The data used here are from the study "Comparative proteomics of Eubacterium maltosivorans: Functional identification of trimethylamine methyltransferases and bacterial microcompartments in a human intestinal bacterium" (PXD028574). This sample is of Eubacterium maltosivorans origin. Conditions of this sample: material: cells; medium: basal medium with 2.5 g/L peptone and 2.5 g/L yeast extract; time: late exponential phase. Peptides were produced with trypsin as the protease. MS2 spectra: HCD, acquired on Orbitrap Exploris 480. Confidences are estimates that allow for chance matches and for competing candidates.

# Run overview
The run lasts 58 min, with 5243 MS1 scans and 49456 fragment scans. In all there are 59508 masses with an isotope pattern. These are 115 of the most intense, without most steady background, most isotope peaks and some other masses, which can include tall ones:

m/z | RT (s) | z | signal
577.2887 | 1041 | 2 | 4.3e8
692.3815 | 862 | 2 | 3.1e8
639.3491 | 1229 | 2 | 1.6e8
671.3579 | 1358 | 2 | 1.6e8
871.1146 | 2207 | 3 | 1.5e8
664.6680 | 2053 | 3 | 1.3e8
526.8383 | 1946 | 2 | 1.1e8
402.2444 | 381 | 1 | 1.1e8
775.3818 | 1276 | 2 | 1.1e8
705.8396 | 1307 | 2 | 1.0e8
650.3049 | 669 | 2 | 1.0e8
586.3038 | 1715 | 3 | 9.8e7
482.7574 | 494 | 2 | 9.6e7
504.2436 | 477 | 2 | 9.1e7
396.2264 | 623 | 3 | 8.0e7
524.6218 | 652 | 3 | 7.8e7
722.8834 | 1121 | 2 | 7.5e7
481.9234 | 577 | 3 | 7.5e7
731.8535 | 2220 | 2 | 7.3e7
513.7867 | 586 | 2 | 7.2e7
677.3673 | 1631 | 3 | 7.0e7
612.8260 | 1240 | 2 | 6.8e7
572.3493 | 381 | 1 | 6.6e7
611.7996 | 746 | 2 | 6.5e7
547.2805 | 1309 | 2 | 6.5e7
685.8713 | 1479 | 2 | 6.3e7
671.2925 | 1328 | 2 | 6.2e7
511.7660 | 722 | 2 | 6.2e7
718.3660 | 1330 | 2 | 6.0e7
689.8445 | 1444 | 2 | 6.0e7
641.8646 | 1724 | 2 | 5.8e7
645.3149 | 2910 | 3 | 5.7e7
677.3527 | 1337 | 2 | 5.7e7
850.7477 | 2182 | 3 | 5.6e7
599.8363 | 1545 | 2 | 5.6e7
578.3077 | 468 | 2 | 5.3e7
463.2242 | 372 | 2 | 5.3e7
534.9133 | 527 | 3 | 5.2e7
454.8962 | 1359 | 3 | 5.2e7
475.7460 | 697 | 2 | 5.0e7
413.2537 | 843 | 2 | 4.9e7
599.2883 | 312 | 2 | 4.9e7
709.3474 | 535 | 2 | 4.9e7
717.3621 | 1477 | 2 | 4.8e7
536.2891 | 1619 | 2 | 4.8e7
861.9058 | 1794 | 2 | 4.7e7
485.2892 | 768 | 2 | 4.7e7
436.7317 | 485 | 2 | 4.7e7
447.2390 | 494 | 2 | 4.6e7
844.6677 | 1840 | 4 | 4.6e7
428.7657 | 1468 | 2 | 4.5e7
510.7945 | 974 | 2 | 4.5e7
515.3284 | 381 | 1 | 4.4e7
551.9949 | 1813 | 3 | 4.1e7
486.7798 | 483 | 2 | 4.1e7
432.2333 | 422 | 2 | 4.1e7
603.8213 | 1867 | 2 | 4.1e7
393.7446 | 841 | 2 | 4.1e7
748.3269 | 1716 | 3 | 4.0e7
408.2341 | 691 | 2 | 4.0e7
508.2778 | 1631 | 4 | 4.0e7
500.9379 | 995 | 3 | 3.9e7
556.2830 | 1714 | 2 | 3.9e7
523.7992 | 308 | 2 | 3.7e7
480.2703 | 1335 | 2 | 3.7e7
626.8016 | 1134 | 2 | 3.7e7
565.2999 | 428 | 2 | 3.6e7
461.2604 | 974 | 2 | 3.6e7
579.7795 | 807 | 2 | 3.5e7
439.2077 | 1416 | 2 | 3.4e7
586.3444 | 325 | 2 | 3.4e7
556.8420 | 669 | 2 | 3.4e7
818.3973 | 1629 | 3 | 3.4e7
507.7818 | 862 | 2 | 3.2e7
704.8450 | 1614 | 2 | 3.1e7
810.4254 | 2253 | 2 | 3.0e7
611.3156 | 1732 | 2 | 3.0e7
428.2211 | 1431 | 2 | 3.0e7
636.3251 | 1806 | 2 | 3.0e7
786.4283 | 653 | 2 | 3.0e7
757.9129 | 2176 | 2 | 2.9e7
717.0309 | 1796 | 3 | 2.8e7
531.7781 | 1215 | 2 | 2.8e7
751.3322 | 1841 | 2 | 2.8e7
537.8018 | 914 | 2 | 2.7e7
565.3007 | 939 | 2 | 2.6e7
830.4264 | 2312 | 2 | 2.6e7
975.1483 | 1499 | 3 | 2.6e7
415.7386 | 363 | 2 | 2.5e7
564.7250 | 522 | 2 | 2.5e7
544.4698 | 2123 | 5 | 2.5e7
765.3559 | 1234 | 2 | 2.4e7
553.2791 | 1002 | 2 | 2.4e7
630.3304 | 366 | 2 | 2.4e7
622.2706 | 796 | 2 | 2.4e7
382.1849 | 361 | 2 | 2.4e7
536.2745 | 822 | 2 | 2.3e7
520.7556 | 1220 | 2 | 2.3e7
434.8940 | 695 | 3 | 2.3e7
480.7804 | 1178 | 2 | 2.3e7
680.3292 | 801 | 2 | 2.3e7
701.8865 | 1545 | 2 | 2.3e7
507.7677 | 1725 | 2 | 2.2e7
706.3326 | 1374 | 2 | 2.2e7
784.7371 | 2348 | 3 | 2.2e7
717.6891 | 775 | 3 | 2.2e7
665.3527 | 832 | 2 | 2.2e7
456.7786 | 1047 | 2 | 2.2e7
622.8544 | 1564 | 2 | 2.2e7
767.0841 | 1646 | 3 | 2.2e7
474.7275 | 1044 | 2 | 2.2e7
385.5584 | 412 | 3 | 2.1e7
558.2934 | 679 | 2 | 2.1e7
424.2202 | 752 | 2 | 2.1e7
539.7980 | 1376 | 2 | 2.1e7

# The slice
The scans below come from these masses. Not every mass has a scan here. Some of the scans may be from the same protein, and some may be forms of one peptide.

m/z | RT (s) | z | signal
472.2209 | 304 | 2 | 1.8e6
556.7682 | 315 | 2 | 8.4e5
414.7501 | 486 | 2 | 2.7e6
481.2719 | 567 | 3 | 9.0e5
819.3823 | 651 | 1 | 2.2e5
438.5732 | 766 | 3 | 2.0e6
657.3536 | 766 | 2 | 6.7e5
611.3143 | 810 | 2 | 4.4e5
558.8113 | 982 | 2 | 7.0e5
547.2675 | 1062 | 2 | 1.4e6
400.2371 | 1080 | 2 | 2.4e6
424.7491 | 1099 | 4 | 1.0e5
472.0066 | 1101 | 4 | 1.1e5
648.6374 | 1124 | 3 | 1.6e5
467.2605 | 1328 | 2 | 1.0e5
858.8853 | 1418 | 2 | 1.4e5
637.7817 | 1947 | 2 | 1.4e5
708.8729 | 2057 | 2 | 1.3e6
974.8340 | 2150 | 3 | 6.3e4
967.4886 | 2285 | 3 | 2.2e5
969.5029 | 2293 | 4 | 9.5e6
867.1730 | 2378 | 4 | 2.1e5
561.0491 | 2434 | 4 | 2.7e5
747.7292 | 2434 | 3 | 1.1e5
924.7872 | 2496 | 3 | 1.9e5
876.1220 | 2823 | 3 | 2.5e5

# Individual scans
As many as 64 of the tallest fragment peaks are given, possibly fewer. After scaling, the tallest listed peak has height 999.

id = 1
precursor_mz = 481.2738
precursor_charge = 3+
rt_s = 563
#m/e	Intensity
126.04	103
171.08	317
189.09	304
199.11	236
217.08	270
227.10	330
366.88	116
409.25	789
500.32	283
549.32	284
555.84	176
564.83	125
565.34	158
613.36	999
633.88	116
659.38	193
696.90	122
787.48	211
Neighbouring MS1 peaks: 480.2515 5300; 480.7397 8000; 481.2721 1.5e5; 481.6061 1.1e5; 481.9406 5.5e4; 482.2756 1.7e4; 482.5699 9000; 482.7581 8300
Possible sequences: {"TDPELVKENIRK": "high, 90%"}
Peak identities:
189.09  a2
199.11  int PE-CO
217.08  b2
227.10  int PE
409.25  y10+++
500.32  y8++
555.84  y9-H2O++
564.83  y9++
565.34  y9++ 13C
613.36  y10++
659.38  y5
787.48  y6

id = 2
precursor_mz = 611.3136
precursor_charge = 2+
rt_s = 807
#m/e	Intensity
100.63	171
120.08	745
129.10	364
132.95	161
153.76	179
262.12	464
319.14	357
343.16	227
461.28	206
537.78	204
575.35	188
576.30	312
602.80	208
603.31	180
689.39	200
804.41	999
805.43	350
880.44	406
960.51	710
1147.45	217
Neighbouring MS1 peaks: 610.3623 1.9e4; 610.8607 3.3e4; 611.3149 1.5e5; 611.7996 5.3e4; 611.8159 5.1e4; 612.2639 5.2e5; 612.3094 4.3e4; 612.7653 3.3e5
Possible sequences: {"FNGVDLDSARK": "very high, 99%"}
Peak identities:
120.08  imm(F)
129.10  y1-H2O
262.12  b2
319.14  b3
461.28  y4
537.78  y10++
576.30  y5
602.80  prec-NH3++
689.39  y6
804.41  y7
960.51  y9

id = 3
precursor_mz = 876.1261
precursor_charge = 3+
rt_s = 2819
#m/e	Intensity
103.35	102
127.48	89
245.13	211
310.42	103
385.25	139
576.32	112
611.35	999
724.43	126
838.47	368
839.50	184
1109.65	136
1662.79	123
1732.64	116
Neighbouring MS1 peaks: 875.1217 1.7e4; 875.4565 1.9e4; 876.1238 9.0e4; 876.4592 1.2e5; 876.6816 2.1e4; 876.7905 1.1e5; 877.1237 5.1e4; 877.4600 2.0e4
Possible sequences: {"MLIAFLENNINEDGTINIPEPLR": "high, 90%"}
Peak identities:
245.13  b2
385.25  y3
576.32  b5
611.35  y5
724.43  y6
838.47  y7

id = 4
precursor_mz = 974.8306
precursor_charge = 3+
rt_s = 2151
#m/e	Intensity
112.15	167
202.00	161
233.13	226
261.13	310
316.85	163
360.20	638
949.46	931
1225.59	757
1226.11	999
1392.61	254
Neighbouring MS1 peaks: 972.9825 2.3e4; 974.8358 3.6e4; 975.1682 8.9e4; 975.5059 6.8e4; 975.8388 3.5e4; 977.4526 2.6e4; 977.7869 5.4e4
Possible sequences: {"M(ox)LVIPNIIDPSVPIGRDDSENVEVER": "low, 60%"}
Peak identities:
233.13  a2
261.13  b2
360.20  b3
949.46  y17++
1225.59  y22++

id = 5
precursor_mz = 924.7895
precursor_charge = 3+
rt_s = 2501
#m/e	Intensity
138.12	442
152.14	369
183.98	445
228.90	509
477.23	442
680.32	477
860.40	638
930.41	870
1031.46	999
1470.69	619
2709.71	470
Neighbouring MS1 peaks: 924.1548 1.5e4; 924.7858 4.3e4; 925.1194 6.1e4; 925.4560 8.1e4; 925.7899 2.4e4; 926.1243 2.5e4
Possible sequences: {"FIDTILDENQLPQTLTSYSPC(pam)FR": "very low, 35%"}
Peak identities:
477.23  b4
680.32  y5
930.41  y7
1031.46  y8
1470.69  y12

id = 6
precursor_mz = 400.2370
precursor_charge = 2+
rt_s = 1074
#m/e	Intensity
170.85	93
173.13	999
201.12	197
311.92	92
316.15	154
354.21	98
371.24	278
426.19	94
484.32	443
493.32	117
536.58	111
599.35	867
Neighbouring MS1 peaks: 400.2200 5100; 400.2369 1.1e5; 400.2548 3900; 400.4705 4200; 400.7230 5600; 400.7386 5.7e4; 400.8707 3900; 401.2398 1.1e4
Possible sequences: {"SLDIPVR": "high, 95%"}
Peak identities:
173.13  a2
201.12  b2
316.15  b3
354.21  y3-NH3
371.24  y3
484.32  y4
599.35  y5

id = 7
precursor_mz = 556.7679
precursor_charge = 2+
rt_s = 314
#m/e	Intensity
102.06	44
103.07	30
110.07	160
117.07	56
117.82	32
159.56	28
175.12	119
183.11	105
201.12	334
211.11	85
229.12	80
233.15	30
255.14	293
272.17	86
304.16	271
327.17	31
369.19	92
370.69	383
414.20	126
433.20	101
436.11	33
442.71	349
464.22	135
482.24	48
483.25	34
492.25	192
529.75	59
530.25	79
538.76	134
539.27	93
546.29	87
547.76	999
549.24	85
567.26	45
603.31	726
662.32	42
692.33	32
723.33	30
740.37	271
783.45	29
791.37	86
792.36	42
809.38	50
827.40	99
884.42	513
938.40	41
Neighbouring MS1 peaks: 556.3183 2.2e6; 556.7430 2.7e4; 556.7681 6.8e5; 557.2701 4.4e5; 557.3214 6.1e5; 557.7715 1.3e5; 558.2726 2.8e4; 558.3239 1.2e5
Possible sequences: {"EVGSHGIEER": "very high, 99%"}
Peak identities:
102.06  a1
110.07  imm(H)
175.12  y1
201.12  a2
211.11  b2-H2O
229.12  b2
304.16  y2
370.69  y6++
414.20  y7++
433.20  y3
442.71  y8++
483.25  y9-H2O++
492.25  y9++
546.29  y4
547.76  prec-H2O++
549.24  b6-H2O
603.31  y5
662.32  b7-H2O
740.37  y6
791.37  b8-H2O
809.38  b8
827.40  y7
884.42  y8

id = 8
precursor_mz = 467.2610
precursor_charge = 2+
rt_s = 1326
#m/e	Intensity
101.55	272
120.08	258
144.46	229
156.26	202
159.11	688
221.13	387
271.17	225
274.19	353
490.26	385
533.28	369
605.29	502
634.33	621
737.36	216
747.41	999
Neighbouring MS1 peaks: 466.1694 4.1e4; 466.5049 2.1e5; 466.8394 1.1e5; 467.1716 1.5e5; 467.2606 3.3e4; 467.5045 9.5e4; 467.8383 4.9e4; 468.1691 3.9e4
Possible sequences: {"SVITAWTR": "high, 90%"}
Peak identities:
159.11  a2
533.28  y4
634.33  y5
747.41  y6

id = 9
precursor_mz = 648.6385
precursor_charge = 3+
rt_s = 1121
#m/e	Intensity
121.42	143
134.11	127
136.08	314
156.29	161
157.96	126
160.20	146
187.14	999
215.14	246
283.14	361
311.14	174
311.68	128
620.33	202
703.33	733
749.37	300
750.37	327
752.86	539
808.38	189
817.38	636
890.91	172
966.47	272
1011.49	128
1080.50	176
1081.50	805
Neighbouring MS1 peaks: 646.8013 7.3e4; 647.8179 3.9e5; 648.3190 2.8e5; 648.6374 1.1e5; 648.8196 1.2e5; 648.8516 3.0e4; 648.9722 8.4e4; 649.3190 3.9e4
Possible sequences: {"YFEVGSC(pam)SNLGDAQARR": "very low, 30%"}
Peak identities:
136.08  imm(Y)
283.14  a2
311.14  b2
703.33  y13++
752.86  y14++
808.38  y15-H2O++
817.38  y15++
890.91  y16++

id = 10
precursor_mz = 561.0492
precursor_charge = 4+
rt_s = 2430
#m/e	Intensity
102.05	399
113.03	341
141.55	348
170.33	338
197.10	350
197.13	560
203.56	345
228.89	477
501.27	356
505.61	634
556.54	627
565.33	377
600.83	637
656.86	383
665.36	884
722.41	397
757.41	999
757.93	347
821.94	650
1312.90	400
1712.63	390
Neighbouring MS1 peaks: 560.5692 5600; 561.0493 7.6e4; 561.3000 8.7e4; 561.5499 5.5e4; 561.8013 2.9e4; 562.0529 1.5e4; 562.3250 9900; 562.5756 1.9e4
Possible sequences: {"QLEDLEALEAKLEGEIRER": "high, 90%"}
Peak identities:
102.05  imm(E)
501.27  y8++
556.54  prec-H2O++++
565.33  y9++
600.83  y10++
665.36  y11++
757.41  y13++
821.94  y14++

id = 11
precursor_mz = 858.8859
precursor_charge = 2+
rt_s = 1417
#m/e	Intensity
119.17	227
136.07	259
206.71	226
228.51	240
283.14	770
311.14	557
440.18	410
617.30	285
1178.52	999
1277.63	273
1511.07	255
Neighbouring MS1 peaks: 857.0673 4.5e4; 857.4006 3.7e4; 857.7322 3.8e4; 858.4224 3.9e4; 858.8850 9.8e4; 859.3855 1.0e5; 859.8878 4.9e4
Possible sequences: {"YFEVGSCSNLGDAQAR": "high, 90%"}
Peak identities:
136.07  imm(Y)
283.14  a2
311.14  b2
440.18  b3
617.30  y6
1178.52  y12

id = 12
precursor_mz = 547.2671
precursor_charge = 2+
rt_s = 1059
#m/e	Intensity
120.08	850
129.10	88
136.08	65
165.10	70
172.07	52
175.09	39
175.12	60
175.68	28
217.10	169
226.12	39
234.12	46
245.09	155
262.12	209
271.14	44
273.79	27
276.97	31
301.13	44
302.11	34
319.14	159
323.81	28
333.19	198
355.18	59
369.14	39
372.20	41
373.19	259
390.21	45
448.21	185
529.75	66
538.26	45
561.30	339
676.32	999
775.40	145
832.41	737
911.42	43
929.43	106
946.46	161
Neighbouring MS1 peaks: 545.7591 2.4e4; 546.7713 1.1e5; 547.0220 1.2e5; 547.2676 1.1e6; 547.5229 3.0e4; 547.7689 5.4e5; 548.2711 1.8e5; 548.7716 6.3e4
Against scan 2, the neutral mass is about 128.09 Da lighter. The peaks in common include that scan's b2 and b3. Moved by the same mass: that scan's y4 to 333.19 (y3 here), y5 to 448.21 (y4 here), y6 to 561.30 (y5 here), y7 to 676.32 (y6 here), y9 to 832.41 (y8 here).
Possible sequences: {"FNGVDLDSAR": "very high, 99%"}
Peak identities:
120.08  imm(F)
172.07  int NG
175.12  y1
234.12  a2
245.09  b2-NH3
262.12  b2
271.14  int NGV
301.13  b3-H2O
302.11  b3-NH3
319.14  b3
333.19  y3
448.21  y4
538.26  prec-H2O++
561.30  y5
676.32  y6
775.40  y7
832.41  y8
929.43  y9-NH3
946.46  y9

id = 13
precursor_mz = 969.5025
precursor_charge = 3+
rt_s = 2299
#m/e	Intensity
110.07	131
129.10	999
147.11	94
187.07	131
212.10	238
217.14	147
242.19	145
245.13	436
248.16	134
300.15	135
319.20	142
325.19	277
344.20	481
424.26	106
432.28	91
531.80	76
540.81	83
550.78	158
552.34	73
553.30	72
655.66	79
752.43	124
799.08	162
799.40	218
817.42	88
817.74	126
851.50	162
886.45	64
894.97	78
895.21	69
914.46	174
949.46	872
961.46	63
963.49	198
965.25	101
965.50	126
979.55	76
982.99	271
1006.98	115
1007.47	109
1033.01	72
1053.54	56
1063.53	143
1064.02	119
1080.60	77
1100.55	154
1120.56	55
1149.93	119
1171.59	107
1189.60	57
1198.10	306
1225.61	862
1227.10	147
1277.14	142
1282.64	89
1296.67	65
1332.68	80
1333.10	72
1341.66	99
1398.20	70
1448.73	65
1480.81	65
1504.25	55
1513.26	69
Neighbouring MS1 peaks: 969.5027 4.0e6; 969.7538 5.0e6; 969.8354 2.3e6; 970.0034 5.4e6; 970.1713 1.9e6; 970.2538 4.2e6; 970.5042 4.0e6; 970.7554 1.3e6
Possible sequences: {"MLVIPNIIDPSVPIGRDDSENVEVER": "high, 90%"}
Peak identities:
217.14  a2
245.13  b2
325.19  int IPN
344.20  b3
424.26  int VIPN
553.30  int PNIID
949.46  y17++
961.46  y8
963.49  prec-H2O+++
1006.98  y18++
1225.61  y22++

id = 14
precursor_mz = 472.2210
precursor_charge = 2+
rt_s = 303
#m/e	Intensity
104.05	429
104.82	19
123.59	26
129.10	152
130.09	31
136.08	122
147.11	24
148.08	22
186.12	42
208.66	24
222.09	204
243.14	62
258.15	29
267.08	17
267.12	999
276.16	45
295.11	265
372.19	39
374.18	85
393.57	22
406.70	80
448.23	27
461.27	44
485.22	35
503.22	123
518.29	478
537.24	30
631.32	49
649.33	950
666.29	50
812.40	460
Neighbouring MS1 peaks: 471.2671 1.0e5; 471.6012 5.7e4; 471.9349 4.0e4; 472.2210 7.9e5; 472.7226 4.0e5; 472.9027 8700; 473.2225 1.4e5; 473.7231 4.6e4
Possible sequences: {"MYMGGKEK": "very high, 99%"}
Peak identities:
104.05  imm(M)
129.10  y1-H2O
130.09  y1-NH3
136.08  imm(Y)
147.11  y1
186.12  int GK
243.14  int GGK
258.15  y2-H2O
267.12  a2
276.16  y2
295.11  b2
372.19  int GGKE
374.18  int MGGK
406.70  y7++
461.27  y4
518.29  y5
631.32  y6-H2O
649.33  y6
812.40  y7

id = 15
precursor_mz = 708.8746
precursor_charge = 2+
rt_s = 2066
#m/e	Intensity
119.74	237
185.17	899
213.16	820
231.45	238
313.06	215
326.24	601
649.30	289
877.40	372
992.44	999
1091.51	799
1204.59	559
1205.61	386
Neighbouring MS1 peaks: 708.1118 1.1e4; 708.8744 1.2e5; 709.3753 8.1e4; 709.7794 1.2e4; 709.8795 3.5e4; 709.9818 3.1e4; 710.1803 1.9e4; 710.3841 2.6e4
Possible sequences: {"LVLVDEVVEMDR": "high, 90%"}
Peak identities:
185.17  a2
213.16  b2
326.24  b3
649.30  y5
877.40  y7
992.44  y8
1091.51  y9
1204.59  y10

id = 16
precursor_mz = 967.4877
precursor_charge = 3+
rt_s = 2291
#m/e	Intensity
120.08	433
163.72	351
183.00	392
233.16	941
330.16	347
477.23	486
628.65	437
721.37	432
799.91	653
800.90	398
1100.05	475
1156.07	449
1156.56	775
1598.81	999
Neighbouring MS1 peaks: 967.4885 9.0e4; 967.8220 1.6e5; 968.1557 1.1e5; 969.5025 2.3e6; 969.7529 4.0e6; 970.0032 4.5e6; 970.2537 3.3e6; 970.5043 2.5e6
Possible sequences: {"FIDTILDENQLPQTLTSYSPC(pam)FRK": "very low, 35%"}
Peak identities:
120.08  imm(F)
233.16  a2
477.23  b4
721.37  y5
799.91  y13++
1156.07  y19++
1598.81  y13

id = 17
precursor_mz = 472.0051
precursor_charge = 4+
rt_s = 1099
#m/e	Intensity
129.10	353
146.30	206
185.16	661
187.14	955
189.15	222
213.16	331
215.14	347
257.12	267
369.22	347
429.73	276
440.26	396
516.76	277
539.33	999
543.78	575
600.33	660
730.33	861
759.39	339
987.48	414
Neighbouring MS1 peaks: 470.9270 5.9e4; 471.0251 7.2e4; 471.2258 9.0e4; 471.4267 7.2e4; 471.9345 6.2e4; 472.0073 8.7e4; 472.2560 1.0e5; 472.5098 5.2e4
Possible sequences: {"GKYFAHTLNNTVVAPPR": "high, 90%"}
Peak identities:
369.22  y3
440.26  y4
516.76  b9++
539.33  y5

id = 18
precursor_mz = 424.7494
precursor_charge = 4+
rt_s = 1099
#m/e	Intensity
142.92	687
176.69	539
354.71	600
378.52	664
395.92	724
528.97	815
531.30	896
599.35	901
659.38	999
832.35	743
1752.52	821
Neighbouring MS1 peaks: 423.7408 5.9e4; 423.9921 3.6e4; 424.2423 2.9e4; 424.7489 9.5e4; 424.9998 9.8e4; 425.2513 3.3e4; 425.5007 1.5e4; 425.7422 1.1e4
Possible sequences: {"LLRTDPELVKENIR": "low, 60%"}
Peak identities:
531.30  y4
599.35  b5
659.38  y5

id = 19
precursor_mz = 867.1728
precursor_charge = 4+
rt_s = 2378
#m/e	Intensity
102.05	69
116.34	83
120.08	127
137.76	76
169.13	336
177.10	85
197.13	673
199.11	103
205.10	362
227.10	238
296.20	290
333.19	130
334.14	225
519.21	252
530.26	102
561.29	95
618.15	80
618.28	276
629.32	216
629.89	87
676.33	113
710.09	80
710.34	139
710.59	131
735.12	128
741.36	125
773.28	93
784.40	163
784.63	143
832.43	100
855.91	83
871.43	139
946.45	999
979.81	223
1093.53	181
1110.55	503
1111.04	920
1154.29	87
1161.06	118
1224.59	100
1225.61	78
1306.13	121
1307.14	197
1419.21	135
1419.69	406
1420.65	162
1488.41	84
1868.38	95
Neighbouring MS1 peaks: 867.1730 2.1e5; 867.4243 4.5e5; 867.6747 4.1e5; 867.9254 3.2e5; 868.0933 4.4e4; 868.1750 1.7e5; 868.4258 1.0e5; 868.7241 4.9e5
Against scan 12, the neutral mass is about 2372.14 Da heavier. Recurring here: scan 12's y3, y5, y6, y8 and y9.
Possible sequences: {"FGEPVVPEYEVPYHIDIMEKFNGVDLDSAR": "high, 90%"}
Peak identities:
102.05  imm(E)
120.08  imm(F)
177.10  a2
205.10  b2
296.20  int PVV
333.19  y3
334.14  b3
519.21  int PEYE
530.26  b5
561.29  y5
618.28  int PEYEV
629.32  b6
676.33  y6
741.36  y13++
832.43  y8
946.45  y9
1093.53  y10
1110.55  y19++
1224.59  y21++
1306.13  y22++

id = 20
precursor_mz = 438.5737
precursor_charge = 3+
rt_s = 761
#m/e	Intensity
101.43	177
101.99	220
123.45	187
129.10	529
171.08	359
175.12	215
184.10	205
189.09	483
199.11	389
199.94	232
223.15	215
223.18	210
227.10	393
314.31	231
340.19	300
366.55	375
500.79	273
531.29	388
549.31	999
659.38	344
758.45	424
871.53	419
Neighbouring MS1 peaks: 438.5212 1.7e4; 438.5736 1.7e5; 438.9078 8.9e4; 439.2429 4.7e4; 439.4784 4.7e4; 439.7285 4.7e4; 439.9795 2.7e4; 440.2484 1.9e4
Relative to scan 1, this peptide measures about 128.10 Da lighter. Moved by the same mass, divided by the ion's charge: scan 1's y5 to 531.29 (y4 here), y6 to 659.38 (y5 here), y9++ to 500.79 (y8++ here), y10++ to 549.31 (y9++ here), y10+++ to 366.55 (y9+++ here).
Possible sequences: {"TDPELVKENIR": "very high, 99%"}
Peak identities:
175.12  y1
189.09  a2
199.11  int PE-CO
227.10  int PE
340.19  int PEL
366.55  y9+++
500.79  y8++
531.29  y4
549.31  y9++
659.38  y5
758.45  y6
871.53  y7

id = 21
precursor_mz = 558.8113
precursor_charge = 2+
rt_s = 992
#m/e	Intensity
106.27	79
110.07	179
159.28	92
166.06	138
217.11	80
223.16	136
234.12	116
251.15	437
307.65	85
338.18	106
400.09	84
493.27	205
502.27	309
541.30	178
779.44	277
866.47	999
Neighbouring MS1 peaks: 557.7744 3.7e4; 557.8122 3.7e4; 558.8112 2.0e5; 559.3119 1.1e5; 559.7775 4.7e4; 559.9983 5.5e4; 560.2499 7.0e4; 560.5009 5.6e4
Possible sequences: {"LHSGILSYAR": "high, 90%"}
Peak identities:
110.07  imm(H)
223.16  a2
251.15  b2
338.18  b3
493.27  y9-H2O++
502.27  y9++
779.44  y7
866.47  y8

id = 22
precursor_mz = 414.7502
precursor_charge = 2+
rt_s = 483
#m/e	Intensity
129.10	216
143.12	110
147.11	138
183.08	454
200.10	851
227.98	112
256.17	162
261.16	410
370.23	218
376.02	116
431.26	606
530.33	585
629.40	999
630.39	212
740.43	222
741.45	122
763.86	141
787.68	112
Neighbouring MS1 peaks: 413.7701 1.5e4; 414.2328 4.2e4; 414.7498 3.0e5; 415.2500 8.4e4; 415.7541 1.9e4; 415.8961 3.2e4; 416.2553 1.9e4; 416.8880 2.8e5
Possible sequences: {"AQVVGINK": "very high, 99%"}
Peak identities:
129.10  y1-H2O
147.11  y1
183.08  b2-NH3
200.10  b2
256.17  int VVG
261.16  y2
431.26  y4
530.33  y5
629.40  y6
740.43  y7-NH3

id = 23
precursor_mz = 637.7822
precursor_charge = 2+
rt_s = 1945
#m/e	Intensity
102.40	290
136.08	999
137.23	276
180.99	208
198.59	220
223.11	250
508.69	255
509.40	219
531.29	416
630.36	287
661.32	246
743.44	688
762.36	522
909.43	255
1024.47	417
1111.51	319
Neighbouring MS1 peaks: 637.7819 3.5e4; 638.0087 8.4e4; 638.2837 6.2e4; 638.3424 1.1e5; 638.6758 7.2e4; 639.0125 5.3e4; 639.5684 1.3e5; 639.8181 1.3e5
Possible sequences: {"YSDFTWNWR": "very high, 99%"}
Peak identities:
136.08  imm(Y)
223.11  a2
661.32  y4
762.36  y5
909.43  y6
1024.47  y7
1111.51  y8

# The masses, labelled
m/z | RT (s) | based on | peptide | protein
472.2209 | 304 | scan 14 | MYMGGKEK | Serine--tRNA ligase (A0A4P9C692)
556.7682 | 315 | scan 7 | EVGSHGIEER | Serine--tRNA ligase (A0A4P9C692)
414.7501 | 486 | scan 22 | AQVVGINK | Serine--tRNA ligase (A0A4P9C692)
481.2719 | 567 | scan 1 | TDPELVKENIRK | Serine--tRNA ligase (A0A4P9C692)
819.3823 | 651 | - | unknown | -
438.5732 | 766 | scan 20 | TDPELVKENIR | Serine--tRNA ligase (A0A4P9C692)
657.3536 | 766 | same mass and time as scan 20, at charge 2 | TDPELVKENIR | Serine--tRNA ligase (A0A4P9C692)
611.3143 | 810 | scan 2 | FNGVDLDSARK | Serine--tRNA ligase (A0A4P9C692)
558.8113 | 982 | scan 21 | LHSGILSYAR | Serine--tRNA ligase (A0A4P9C692)
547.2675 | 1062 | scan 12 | FNGVDLDSAR | Serine--tRNA ligase (A0A4P9C692)
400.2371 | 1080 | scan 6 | SLDIPVR | Serine--tRNA ligase (A0A4P9C692)
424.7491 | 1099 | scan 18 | LLRTDPELVKENIR (uncertain) | Serine--tRNA ligase (A0A4P9C692), if the peptide is right
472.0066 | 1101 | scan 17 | GKYFAHTLNNTVVAPPR | Serine--tRNA ligase (A0A4P9C692)
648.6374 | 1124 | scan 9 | YFEVGSC(pam)SNLGDAQARR (only a guess) | Serine--tRNA ligase (A0A4P9C692), if the peptide is right
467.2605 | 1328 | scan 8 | SVITAWTR | Alpha-amylase (A0A4P9C3J9)
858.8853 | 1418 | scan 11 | YFEVGSCSNLGDAQAR | Serine--tRNA ligase (A0A4P9C692)
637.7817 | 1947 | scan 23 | YSDFTWNWR | Alpha-amylase (A0A4P9C3J9)
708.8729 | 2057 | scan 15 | LVLVDEVVEMDR | Serine--tRNA ligase (A0A4P9C692)
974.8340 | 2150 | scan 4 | M(ox)LVIPNIIDPSVPIGRDDSENVEVER (uncertain) | Serine--tRNA ligase (A0A4P9C692), if the peptide is right
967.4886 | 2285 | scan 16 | FIDTILDENQLPQTLTSYSPC(pam)FRK (only a guess) | Serine--tRNA ligase (A0A4P9C692), if the peptide is right
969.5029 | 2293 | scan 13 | MLVIPNIIDPSVPIGRDDSENVEVER | Serine--tRNA ligase (A0A4P9C692)
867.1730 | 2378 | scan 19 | FGEPVVPEYEVPYHIDIMEKFNGVDLDSAR | Serine--tRNA ligase (A0A4P9C692)
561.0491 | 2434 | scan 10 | QLEDLEALEAKLEGEIRER | Serine--tRNA ligase (A0A4P9C692)
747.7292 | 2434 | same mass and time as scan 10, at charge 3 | QLEDLEALEAKLEGEIRER | Serine--tRNA ligase (A0A4P9C692)
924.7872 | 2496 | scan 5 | FIDTILDENQLPQTLTSYSPC(pam)FR (only a guess) | Serine--tRNA ligase (A0A4P9C692), if the peptide is right
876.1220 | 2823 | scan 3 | MLIAFLENNINEDGTINIPEPLR | Serine--tRNA ligase (A0A4P9C692)

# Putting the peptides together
- Scans 1, 2, 3, 6, 7, 10, 11, 12, 13, 14, 15, 17, 19, 20, 21 and 22: 16 peptides of Serine--tRNA ligase (CPZ25_006540, A0A4P9C692). These scans cover residues 9-20, 27-38, 78-161, 177-186, 267-276, 315-321, 350-365 and 377-424 of its 426 residues. Scans 4, 5, 9, 16 and 18 may belong here too.
- Scans 8 and 23: 2 peptides of Alpha-amylase (CPZ25_000135, A0A4P9C3J9). These scans cover residues 133-140 and 150-158 of its 490 residues.